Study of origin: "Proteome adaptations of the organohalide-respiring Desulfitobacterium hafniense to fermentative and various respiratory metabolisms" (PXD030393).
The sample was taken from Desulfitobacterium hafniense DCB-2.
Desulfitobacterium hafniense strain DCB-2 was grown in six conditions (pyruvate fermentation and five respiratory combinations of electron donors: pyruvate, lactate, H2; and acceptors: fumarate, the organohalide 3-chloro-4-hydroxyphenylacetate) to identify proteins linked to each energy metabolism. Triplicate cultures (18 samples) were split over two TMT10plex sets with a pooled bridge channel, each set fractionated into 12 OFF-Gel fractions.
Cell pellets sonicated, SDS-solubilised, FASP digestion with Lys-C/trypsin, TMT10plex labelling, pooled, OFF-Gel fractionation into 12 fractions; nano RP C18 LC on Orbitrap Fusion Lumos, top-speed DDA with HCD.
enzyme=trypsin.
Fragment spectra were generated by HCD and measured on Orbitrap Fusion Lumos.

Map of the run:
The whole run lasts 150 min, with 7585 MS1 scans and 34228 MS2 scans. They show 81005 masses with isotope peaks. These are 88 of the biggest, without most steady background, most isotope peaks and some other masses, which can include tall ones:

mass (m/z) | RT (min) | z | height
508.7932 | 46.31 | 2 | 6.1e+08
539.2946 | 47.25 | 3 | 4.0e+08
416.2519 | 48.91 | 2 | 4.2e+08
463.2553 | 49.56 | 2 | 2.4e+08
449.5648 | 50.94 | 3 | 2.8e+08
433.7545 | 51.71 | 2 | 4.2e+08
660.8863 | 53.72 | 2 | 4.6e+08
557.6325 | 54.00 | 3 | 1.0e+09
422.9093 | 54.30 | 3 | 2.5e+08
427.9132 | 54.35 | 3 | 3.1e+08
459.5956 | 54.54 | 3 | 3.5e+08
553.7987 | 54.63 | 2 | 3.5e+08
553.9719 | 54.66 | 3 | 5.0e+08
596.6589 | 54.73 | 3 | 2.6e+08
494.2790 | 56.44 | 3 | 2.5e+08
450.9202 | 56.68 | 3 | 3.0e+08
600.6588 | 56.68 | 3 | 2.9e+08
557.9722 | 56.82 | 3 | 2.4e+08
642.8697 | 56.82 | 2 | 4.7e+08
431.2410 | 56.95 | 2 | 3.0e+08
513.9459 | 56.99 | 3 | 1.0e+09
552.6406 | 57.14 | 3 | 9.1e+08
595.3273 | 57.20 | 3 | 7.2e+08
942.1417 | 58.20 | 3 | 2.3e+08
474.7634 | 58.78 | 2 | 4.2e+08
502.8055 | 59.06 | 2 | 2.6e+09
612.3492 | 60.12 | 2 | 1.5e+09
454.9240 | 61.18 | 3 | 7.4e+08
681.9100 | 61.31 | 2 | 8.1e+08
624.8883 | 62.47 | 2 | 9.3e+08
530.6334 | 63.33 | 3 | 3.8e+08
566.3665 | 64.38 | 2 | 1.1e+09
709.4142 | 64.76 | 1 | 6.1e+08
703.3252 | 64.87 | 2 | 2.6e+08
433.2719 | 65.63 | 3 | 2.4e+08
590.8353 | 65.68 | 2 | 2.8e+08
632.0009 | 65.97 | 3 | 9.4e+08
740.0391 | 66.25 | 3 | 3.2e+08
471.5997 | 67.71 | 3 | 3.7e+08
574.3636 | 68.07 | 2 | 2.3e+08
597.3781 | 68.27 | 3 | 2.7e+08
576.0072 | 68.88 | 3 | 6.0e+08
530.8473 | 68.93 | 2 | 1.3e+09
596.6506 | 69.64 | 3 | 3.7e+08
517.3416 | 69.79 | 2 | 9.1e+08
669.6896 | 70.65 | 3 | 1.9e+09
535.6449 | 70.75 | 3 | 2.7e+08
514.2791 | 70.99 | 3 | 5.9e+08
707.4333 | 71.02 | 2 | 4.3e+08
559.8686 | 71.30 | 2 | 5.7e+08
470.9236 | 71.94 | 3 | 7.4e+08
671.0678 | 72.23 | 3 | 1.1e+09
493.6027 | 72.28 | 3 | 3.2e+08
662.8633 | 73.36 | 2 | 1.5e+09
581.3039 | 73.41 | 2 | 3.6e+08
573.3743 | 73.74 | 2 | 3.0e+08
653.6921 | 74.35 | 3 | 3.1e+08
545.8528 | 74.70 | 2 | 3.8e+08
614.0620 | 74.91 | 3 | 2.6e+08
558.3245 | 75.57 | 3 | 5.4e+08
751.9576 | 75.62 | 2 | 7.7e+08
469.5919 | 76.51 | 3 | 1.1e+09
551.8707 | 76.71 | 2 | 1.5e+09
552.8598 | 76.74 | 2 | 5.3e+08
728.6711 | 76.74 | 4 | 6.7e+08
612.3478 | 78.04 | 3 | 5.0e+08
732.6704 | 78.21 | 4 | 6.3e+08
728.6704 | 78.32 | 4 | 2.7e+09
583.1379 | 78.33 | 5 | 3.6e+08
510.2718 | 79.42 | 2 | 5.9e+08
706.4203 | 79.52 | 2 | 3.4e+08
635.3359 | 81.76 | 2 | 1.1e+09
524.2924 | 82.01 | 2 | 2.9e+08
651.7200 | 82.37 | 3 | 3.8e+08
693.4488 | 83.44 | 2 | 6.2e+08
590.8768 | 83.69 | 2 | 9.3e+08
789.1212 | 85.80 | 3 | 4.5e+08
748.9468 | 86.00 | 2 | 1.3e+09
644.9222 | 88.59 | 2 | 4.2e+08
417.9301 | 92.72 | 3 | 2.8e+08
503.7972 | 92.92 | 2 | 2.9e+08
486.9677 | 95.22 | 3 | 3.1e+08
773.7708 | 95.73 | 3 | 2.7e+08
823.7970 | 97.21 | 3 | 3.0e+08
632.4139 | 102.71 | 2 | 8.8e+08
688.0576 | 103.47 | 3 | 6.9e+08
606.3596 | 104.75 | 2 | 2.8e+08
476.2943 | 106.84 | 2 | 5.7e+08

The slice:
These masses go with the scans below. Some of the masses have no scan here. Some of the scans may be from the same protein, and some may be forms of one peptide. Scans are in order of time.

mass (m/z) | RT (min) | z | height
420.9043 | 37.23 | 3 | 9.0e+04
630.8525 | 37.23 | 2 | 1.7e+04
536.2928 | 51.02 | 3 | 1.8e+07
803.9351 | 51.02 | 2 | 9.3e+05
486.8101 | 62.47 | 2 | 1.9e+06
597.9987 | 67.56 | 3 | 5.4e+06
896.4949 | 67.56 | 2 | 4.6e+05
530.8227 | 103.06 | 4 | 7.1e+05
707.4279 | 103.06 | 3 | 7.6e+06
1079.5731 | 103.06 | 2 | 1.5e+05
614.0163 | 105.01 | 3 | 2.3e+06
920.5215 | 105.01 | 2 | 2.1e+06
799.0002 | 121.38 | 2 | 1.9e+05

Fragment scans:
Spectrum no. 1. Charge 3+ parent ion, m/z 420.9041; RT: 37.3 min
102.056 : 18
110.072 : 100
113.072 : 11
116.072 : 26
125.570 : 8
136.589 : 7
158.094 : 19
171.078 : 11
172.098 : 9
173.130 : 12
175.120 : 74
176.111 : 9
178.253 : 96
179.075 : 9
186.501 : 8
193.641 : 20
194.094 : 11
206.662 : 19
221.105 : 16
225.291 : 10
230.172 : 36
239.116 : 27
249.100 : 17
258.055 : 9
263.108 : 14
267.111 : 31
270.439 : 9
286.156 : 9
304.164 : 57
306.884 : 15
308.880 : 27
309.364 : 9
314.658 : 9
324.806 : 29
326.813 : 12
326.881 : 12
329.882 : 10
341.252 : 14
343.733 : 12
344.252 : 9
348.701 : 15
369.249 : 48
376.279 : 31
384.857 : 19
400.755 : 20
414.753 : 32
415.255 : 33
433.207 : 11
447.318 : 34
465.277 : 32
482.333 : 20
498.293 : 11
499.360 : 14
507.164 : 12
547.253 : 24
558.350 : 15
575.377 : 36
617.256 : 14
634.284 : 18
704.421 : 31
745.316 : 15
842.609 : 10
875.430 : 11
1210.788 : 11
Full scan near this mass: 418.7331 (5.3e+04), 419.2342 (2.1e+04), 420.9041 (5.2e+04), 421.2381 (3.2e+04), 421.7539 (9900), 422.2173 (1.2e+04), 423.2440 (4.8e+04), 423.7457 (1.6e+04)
Labelled peaks: [(175.120, "y1 +R"), (304.164, "y2 +E"), (433.207, "y3 +E"), (547.253, "y4 +N"), (634.284, "y5 +S"), (875.430, "y7 +LQ"), (193.641, "b1++ +(+229.16)-R"), (499.360, "b2 +L"), (414.753, "b5++ +QSN"), (158.094, "y1-NH3"), (286.156, "y2-H2O"), (617.256, "y5-NH3"), (745.316, "y6-NH3"), (482.333, "b2-NH3"), (102.056, "imm E"), (230.172, "cleaved tag"), (415.255, "b5++ isotope")]
Proposed peptides: {"(+229.16)-RLQSNEER": 0.99}

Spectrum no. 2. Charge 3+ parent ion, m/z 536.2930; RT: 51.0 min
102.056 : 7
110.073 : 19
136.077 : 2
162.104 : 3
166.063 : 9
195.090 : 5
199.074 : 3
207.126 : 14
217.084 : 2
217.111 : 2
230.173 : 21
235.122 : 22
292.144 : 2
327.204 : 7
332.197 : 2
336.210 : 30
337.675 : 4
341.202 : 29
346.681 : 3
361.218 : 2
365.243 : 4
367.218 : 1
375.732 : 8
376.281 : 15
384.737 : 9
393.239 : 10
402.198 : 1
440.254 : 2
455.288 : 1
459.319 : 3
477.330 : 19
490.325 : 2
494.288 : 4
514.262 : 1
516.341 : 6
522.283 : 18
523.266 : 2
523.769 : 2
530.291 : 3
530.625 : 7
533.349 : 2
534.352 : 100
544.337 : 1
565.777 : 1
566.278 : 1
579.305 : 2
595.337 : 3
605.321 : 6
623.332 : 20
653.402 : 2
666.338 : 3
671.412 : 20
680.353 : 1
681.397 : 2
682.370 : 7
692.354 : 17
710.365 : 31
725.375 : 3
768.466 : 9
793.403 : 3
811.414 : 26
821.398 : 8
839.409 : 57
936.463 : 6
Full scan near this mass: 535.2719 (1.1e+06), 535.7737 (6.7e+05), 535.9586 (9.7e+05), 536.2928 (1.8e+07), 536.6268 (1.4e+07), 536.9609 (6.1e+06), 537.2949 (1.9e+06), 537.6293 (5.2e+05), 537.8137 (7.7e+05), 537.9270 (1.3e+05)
Labelled peaks: [(376.281, "y1 +K(+229.16)"), (477.330, "y2 +T"), (534.352, "y3 +G"), (671.412, "y4 +H"), (336.210, "y4++"), (768.466, "y5 +P"), (384.737, "y5++"), (393.239, "b1 +(+229.16)-Y"), (522.283, "b2 +E"), (623.332, "b3 +T"), (710.365, "b4 +S"), (839.409, "b5 +E"), (936.463, "b6 +P"), (565.777, "b8++ +HG"), (459.319, "y2-H2O"), (516.341, "y3-H2O"), (653.402, "y4-H2O"), (327.204, "y4-H2O++"), (375.732, "y5-H2O++"), (440.254, "y6-H2O++"), (605.321, "b3-H2O"), (692.354, "b4-H2O"), (821.398, "b5-H2O"), (365.243, "a1"), (494.288, "a2"), (595.337, "a3"), (682.370, "a4"), (811.414, "a5"), (530.291, "prec-H2O+++"), (195.090, "int. HG"), (199.074, "int. SE-H2O"), (207.126, "int. PH-CO"), (217.084, "int. SE"), (235.122, "int. PH"), (292.144, "int. PHG"), (102.056, "imm E"), (110.073, "imm H"), (136.077, "imm Y"), (230.173, "cleaved tag"), (566.278, "b8++ isotope")]
Proposed peptides: {"(+229.16)-YETSEPHGTK(+229.16)": 0.99}

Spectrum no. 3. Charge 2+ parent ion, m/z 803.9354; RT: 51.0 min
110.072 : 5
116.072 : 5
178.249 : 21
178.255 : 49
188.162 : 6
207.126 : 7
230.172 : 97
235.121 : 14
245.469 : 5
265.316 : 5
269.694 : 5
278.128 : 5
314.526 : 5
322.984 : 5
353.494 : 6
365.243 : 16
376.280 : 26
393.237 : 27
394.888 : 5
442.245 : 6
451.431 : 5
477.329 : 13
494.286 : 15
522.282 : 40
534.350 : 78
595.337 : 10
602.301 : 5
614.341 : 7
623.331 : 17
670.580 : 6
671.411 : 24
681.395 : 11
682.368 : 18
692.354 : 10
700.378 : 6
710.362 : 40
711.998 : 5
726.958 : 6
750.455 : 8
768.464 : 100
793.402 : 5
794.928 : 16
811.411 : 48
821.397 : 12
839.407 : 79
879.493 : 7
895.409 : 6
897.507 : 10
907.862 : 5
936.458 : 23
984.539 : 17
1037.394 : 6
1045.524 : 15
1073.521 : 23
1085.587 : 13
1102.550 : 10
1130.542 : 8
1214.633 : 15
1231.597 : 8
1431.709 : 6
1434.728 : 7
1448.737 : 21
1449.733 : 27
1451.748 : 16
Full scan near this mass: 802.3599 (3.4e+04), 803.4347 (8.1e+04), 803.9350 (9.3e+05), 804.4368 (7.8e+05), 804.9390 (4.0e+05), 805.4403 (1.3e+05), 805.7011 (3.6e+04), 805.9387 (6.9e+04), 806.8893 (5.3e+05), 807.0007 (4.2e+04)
The same neutral mass as scan 2, at another charge and at about the same time. The peaks in common include that scan's b4, b5, b6, y1, y2, y3, y4 and y5.
Labelled peaks: [(376.280, "y1 +K(+229.16)"), (477.329, "y2 +T"), (534.350, "y3 +G"), (671.411, "y4 +H"), (768.464, "y5 +P"), (897.507, "y6 +E"), (984.539, "y7 +S"), (1085.587, "y8 +T"), (1214.633, "y9 +E"), (393.237, "b1 +(+229.16)-Y"), (522.282, "b2 +E"), (623.331, "b3 +T"), (710.362, "b4 +S"), (839.407, "b5 +E"), (936.458, "b6 +P"), (1073.521, "b7 +H"), (1130.542, "b8 +G"), (1231.597, "b9 +T"), (750.455, "y5-H2O"), (879.493, "y6-H2O"), (692.354, "b4-H2O"), (821.397, "b5-H2O"), (365.243, "a1"), (494.286, "a2"), (595.337, "a3"), (682.368, "a4"), (811.411, "a5"), (1045.524, "a7"), (1102.550, "a8"), (794.928, "prec-H2O++"), (207.126, "int. PH-CO"), (235.121, "int. PH"), (110.072, "imm H"), (230.172, "cleaved tag")]
Proposed peptides: {"(+229.16)-YETSEPHGTK(+229.16)": 0.99}

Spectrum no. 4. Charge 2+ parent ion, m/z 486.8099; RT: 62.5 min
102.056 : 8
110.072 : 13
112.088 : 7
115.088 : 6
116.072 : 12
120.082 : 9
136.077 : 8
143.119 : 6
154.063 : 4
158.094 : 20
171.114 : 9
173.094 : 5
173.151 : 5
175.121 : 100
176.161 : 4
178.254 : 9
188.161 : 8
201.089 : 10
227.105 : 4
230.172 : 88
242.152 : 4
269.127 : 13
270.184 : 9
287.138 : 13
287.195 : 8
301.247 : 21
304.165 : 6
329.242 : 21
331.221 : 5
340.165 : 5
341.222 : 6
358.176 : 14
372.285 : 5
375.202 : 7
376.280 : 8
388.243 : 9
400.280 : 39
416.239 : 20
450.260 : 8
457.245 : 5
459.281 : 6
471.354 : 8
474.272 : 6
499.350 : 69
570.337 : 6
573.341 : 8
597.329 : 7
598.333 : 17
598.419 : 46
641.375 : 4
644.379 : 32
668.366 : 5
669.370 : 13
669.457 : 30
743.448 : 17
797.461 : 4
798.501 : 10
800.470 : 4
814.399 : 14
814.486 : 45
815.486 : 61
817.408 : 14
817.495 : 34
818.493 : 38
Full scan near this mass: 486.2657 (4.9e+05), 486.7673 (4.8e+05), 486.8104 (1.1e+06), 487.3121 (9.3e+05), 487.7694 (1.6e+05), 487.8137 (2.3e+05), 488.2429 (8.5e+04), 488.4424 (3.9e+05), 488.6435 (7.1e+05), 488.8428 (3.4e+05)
Labelled peaks: [(175.121, "y1 +R"), (304.165, "y2 +E"), (375.202, "y3 +A"), (474.272, "y4 +V"), (573.341, "y5 +V"), (644.379, "y6 +A"), (329.242, "b1 +(+229.16)-V"), (400.280, "b2 +A"), (499.350, "b3 +V"), (598.419, "b4 +V"), (669.457, "b5 +A"), (798.501, "b6 +E"), (158.094, "y1-NH3"), (287.138, "y2-NH3"), (358.176, "y3-NH3"), (457.245, "y4-NH3"), (301.247, "a1"), (372.285, "a2"), (471.354, "a3"), (143.119, "int. AV-CO"), (171.114, "int. AV"), (173.094, "int. AE-CO"), (201.089, "int. AE"), (270.184, "int. AVV"), (341.222, "int. AVVA"), (102.056, "imm E"), (112.088, "imm R-NH3"), (230.172, "cleaved tag")]
Proposed peptides: {"(+229.16)-VAVVAER": 0.99}

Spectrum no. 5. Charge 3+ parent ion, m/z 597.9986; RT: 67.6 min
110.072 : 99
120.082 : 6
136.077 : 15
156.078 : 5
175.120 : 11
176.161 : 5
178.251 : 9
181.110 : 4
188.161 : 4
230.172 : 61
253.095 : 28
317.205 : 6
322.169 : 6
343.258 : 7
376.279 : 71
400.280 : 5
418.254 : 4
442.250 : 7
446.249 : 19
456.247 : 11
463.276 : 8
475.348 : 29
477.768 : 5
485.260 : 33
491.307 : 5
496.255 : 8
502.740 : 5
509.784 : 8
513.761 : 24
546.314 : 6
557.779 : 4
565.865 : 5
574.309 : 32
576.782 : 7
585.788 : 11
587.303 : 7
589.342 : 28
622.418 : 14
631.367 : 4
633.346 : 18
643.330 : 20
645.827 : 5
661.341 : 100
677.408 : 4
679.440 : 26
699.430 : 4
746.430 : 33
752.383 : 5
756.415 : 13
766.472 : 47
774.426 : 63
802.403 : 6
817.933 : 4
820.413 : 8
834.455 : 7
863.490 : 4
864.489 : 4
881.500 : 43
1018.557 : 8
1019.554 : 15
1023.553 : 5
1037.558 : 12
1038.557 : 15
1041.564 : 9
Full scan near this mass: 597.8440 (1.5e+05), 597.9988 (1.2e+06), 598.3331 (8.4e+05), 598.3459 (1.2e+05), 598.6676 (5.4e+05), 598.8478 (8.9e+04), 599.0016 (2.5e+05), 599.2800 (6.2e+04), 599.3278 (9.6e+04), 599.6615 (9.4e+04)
Labelled peaks: [(376.279, "y1 +K(+229.16)"), (475.348, "y2 +V"), (622.418, "y3 +F"), (679.440, "y4 +G"), (766.472, "y5 +S"), (881.500, "y6 +D"), (1018.557, "y7 +H"), (509.784, "y7++"), (317.205, "b1 +(+229.16)-S"), (446.249, "b2 +E"), (574.309, "b3 +Q"), (661.341, "b4 +S"), (774.426, "b5 +L"), (456.247, "b6++ +H"), (513.761, "b7++ +D"), (585.788, "b9++ +SG"), (863.490, "y6-H2O"), (643.330, "b4-H2O"), (756.415, "b5-H2O"), (576.782, "b9-H2O++"), (418.254, "a2"), (546.314, "a3"), (633.346, "a4"), (746.430, "a5"), (253.095, "int. HD"), (110.072, "imm H"), (120.082, "imm F"), (230.172, "cleaved tag"), (864.489, "y6-H2O isotope")]
Proposed peptides: {"(+229.16)-SEQSLHDSGFVK(+229.16)": 0.99}

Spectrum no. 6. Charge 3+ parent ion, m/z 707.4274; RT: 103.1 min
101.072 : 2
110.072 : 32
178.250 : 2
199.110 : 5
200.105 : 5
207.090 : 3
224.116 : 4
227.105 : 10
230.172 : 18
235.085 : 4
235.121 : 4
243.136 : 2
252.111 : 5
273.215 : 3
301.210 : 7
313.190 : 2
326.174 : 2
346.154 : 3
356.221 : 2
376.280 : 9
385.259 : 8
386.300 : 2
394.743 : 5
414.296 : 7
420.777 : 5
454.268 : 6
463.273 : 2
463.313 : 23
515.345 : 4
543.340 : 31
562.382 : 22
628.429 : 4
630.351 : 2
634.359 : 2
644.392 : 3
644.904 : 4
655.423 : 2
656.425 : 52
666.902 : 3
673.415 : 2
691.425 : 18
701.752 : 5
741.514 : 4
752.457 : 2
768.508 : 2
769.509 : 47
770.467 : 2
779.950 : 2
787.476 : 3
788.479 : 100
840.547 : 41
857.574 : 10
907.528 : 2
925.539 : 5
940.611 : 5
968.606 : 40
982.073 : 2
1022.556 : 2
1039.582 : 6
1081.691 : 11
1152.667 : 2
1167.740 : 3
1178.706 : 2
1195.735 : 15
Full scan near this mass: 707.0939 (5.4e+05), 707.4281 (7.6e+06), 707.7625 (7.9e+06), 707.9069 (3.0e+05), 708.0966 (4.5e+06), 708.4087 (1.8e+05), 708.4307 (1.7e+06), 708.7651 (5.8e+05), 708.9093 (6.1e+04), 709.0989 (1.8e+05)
Labelled peaks: [(376.280, "y1 +K(+229.16)"), (463.313, "y2 +S"), (562.382, "y3 +V"), (691.425, "y4 +E"), (788.479, "y5 +P"), (394.743, "y5++"), (925.539, "y6 +H"), (463.273, "y6++"), (1039.582, "y7 +N"), (1152.667, "y8 +I"), (301.210, "b1 +(+229.16)-A"), (414.296, "b2 +L"), (543.340, "b3 +E"), (656.425, "b4 +L"), (769.509, "b5 +L"), (840.547, "b6 +A"), (968.606, "b7 +Q"), (1081.691, "b8 +I"), (1195.735, "b9 +N"), (666.902, "b10++ +H"), (779.950, "b12++ +PE"), (673.415, "y4-H2O"), (770.467, "y5-H2O"), (907.528, "y6-H2O"), (454.268, "y6-H2O++"), (1022.556, "y7-NH3"), (1178.706, "b9-NH3"), (273.215, "a1"), (386.300, "a2"), (515.345, "a3"), (628.429, "a4"), (741.514, "a5"), (940.611, "a7"), (1167.740, "a9"), (701.752, "prec-NH3+++"), (199.110, "int. PE-CO"), (200.105, "int. AQ"), (224.116, "int. NH-CO"), (227.105, "int. PE"), (235.121, "int. HP"), (243.136, "int. LE"), (252.111, "int. NH"), (313.190, "int. LAQ"), (326.174, "int. PEV"), (356.221, "int. LEL"), (101.072, "imm Q"), (110.072, "imm H"), (230.172, "cleaved tag")]
Proposed peptides: {"(+229.16)-ALELLAQINHPEVSK(+229.16)": 0.99}

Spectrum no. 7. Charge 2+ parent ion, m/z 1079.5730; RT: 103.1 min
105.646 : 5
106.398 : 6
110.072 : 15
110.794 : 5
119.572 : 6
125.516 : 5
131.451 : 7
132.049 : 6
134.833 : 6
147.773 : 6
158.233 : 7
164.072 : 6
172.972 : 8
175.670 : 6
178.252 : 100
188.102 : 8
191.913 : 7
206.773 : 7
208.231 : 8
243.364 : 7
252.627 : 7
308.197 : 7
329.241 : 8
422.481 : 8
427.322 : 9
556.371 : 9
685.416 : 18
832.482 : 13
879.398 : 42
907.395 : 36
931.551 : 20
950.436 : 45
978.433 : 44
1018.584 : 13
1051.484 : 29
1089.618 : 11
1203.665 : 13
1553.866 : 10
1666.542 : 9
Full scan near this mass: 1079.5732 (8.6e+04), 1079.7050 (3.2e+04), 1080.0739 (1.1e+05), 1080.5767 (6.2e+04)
Labelled peaks: [(329.241, "b1 +(+229.16)-V"), (556.371, "b3 +QV"), (685.416, "b4 +E"), (832.482, "b5 +F"), (931.551, "b6 +V"), (1018.584, "b7 +S"), (1089.618, "b8 +A"), (1203.665, "b9 +N"), (1553.866, "b13-H2O"), (110.072, "imm H")]
Proposed peptides: {"(+229.16)-VQVEFVSANPTGLLHM(+15.99)GN": 0.80, "(+229.16)-VQVEFVSANPTGLLH(+15.99)MGN": 0.05, "something unlisted": 0.15}

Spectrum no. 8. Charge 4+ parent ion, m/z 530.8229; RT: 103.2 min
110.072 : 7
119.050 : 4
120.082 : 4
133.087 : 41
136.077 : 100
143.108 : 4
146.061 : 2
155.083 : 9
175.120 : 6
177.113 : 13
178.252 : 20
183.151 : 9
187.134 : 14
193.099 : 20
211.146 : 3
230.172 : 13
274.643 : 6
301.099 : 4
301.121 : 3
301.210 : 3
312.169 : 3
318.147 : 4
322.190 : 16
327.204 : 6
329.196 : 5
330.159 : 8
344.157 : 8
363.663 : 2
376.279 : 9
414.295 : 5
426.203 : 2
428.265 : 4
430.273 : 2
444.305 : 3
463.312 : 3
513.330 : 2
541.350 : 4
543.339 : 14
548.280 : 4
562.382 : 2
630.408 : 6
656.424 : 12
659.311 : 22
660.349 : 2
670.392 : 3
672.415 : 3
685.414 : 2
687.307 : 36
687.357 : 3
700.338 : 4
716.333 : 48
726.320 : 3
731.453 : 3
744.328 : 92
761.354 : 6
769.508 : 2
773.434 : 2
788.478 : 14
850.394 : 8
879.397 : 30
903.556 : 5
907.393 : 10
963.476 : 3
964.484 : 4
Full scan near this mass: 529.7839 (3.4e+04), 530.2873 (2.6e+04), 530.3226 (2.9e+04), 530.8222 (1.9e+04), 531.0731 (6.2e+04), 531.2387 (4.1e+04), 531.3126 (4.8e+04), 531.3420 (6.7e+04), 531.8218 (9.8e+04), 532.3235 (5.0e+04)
Same neutral mass as scan 6, at another charge and at about the same time. Recurring here: scan 6's b2, b3, b4, b5, y1, y2, y3 and y5.
Labelled peaks: [(376.279, "y1 +K(+229.16)"), (463.312, "y2 +S"), (562.382, "y3 +V"), (788.478, "y5 +PE"), (301.210, "b1 +(+229.16)-A"), (414.295, "b2 +L"), (543.339, "b3 +E"), (656.424, "b4 +L"), (769.508, "b5 +L"), (110.072, "imm H"), (230.172, "cleaved tag")]
Proposed peptides: {"(+229.16)-ALELLAQINHPEVSK(+229.16)": 0.90}

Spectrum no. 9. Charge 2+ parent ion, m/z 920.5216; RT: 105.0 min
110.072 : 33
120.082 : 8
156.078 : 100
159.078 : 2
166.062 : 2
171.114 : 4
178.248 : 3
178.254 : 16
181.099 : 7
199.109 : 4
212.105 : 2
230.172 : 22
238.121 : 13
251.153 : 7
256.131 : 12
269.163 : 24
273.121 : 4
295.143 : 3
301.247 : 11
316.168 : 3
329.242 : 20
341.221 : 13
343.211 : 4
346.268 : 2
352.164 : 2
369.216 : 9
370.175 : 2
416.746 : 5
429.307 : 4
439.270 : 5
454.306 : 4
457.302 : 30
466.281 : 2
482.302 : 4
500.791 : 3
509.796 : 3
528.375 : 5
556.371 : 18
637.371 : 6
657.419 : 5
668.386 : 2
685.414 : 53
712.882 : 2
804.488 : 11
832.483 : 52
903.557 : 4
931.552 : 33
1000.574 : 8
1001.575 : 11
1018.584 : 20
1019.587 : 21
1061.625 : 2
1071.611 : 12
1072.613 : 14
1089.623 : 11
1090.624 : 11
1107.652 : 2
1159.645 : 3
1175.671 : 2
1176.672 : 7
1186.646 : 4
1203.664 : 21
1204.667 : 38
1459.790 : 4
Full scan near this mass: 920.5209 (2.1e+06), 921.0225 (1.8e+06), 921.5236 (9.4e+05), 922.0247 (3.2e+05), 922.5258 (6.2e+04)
Labelled peaks: [(156.078, "y1 +H"), (269.163, "y2 +L"), (439.270, "y4 +GL"), (637.371, "y6 +PT"), (329.242, "b1 +(+229.16)-V"), (457.302, "b2 +Q"), (556.371, "b3 +V"), (685.414, "b4 +E"), (832.483, "b5 +F"), (931.552, "b6 +V"), (1018.584, "b7 +S"), (1089.623, "b8 +A"), (1203.664, "b9 +N"), (251.153, "y2-H2O"), (668.386, "b4-NH3"), (1000.574, "b7-H2O"), (1071.611, "b8-H2O"), (1186.646, "b9-NH3"), (301.247, "a1"), (429.307, "a2"), (528.375, "a3"), (657.419, "a4"), (804.488, "a5"), (903.557, "a6"), (1061.625, "a8"), (1175.671, "a9"), (159.078, "int. SA"), (171.114, "int. GL"), (181.099, "int. PT-H2O"), (199.109, "int. PT"), (212.105, "int. NP"), (238.121, "int. PTG-H2O"), (256.131, "int. PTG"), (273.121, "int. SAN"), (369.216, "int. PTGL"), (370.175, "int. SANP"), (482.302, "int. PTGLL"), (110.072, "imm H"), (120.082, "imm F"), (230.172, "cleaved tag"), (1019.587, "b7 isotope"), (1072.613, "b8-H2O isotope"), (1090.624, "b8 isotope")]
Proposed peptides: {"(+229.16)-VQVEFVSANPTGLLH": 0.99}

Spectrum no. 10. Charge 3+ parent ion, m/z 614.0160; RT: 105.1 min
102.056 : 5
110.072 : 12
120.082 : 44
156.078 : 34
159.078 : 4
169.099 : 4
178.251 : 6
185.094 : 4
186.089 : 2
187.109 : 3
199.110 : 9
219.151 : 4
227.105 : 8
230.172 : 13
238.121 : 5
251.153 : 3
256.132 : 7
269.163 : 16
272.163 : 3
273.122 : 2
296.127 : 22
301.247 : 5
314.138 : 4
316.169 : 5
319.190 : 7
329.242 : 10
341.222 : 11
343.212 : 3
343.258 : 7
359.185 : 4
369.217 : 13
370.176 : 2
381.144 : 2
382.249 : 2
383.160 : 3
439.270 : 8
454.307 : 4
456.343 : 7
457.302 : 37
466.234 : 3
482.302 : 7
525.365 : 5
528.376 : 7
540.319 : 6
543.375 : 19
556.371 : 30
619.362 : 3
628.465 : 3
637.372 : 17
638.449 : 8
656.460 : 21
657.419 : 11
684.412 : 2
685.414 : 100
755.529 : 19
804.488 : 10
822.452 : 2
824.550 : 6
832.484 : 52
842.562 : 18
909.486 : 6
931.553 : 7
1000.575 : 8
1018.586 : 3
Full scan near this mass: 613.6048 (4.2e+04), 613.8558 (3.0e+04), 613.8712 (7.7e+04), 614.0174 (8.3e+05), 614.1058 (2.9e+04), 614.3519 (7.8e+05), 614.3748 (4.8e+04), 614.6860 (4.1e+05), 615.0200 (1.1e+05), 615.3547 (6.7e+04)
The same neutral mass as scan 9, in a different charge state and at about the same time. Shared peaks include scan 9's b4, b5, b6, b7, y1, y2, y4 and y6.
Labelled peaks: [(156.078, "y1 +H"), (269.163, "y2 +L"), (382.249, "y3 +L"), (439.270, "y4 +G"), (540.319, "y5 +T"), (637.372, "y6 +P"), (319.190, "y6++"), (822.452, "y8 +AN"), (909.486, "y9 +S"), (329.242, "b1 +(+229.16)-V"), (457.302, "b2 +Q"), (556.371, "b3 +V"), (685.414, "b4 +E"), (832.484, "b5 +F"), (931.553, "b6 +V"), (1018.586, "b7 +S"), (251.153, "y2-H2O"), (619.362, "y6-H2O"), (1000.575, "b7-H2O"), (301.247, "a1"), (528.376, "a3"), (657.419, "a4"), (804.488, "a5"), (159.078, "int. SA"), (169.099, "int. VS-H2O"), (186.089, "int. AN"), (187.109, "int. VS"), (199.110, "int. PT"), (238.121, "int. PTG-H2O"), (256.132, "int. PTG"), (272.163, "int. TGL"), (273.122, "int. SAN"), (369.217, "int. PTGL"), (370.176, "int. SANP"), (482.302, "int. PTGLL"), (102.056, "imm E"), (110.072, "imm H"), (120.082, "imm F"), (230.172, "cleaved tag")]
Proposed peptides: {"(+229.16)-VQVEFVSANPTGLLH": 0.99}

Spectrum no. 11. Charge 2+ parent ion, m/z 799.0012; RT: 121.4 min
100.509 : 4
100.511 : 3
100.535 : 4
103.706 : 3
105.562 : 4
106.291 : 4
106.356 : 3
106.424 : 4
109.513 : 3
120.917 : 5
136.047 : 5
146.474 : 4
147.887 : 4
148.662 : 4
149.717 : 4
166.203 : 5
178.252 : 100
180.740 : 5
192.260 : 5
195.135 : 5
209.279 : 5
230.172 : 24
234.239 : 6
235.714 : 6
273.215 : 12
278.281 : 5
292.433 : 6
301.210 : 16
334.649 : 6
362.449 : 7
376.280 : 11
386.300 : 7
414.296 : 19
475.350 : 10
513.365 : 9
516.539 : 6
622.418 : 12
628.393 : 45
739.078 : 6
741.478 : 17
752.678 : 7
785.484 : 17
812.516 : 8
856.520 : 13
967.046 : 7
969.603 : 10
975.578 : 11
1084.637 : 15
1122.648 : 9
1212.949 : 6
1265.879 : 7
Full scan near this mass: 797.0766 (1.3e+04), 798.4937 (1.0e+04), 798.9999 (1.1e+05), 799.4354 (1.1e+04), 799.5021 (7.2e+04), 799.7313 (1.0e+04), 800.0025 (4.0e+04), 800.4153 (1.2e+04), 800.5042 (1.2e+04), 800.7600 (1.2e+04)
Labelled peaks: [(376.280, "y1 +K(+229.16)"), (475.350, "y2 +V"), (622.418, "y3 +F"), (785.484, "y4 +Y"), (856.520, "y5 +A"), (969.603, "y6 +L"), (1084.637, "y7 +D"), (301.210, "b1 +(+229.16)-A"), (414.296, "b2 +L"), (513.365, "b3 +V"), (628.393, "b4 +D"), (741.478, "b5 +L"), (812.516, "b6 +A"), (975.578, "b7 +Y"), (1122.648, "b8 +F"), (273.215, "a1"), (386.300, "a2"), (230.172, "cleaved tag")]
Proposed peptides: {"(+229.16)-ALVDLAYFVK(+229.16)": 0.99}

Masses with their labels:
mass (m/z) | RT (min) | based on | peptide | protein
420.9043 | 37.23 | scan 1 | (+229.16)-RLQSNEER | argS
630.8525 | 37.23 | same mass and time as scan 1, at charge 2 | (+229.16)-RLQSNEER | argS
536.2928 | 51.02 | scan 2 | (+229.16)-YETSEPHGTK(+229.16) | HAD superfamily (Subfamily IIIA) phosphatase, TIGR01668 (B8FQ95)
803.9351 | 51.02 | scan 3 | (+229.16)-YETSEPHGTK(+229.16) | HAD superfamily (Subfamily IIIA) phosphatase, TIGR01668 (B8FQ95)
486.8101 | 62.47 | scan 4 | (+229.16)-VAVVAER | HAD superfamily (Subfamily IIIA) phosphatase, TIGR01668 (B8FQ95)
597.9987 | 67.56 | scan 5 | (+229.16)-SEQSLHDSGFVK(+229.16) | argS
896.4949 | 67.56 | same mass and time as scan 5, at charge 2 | (+229.16)-SEQSLHDSGFVK(+229.16) | argS
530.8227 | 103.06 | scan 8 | (+229.16)-ALELLAQINHPEVSK(+229.16) | Polyprenyl synthetase (B8G2M9)
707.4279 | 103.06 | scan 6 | (+229.16)-ALELLAQINHPEVSK(+229.16) | Polyprenyl synthetase (B8G2M9)
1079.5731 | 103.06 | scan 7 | (+229.16)-VQVEFVSANPTGLLHM(+15.99)GN (site uncertain) | argS
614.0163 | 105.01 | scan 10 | (+229.16)-VQVEFVSANPTGLLH | argS
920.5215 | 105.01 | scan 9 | (+229.16)-VQVEFVSANPTGLLH | argS
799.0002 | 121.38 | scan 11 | (+229.16)-ALVDLAYFVK(+229.16) | Polyprenyl synthetase (B8G2M9)

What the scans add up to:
- Scans 1, 5, 7, 9 and 10: 4 peptides of Arginine--tRNA ligase (argS, B8FZ89). These scans cover residues 128-145, 265-276 and 472-479 of its 561 residues.
- Scans 2, 3 and 4: 2 peptides of HAD superfamily (Subfamily IIIA) phosphatase, TIGR01668 (Dhaf_3538, B8FQ95). These scans cover residues 76-82 and 165-174 of its 176 residues.
- Scans 6, 8 and 11: 2 peptides of Polyprenyl synthetase (Dhaf_3361, B8G2M9). These scans cover residues 119-133 and 309-318 of its 322 residues.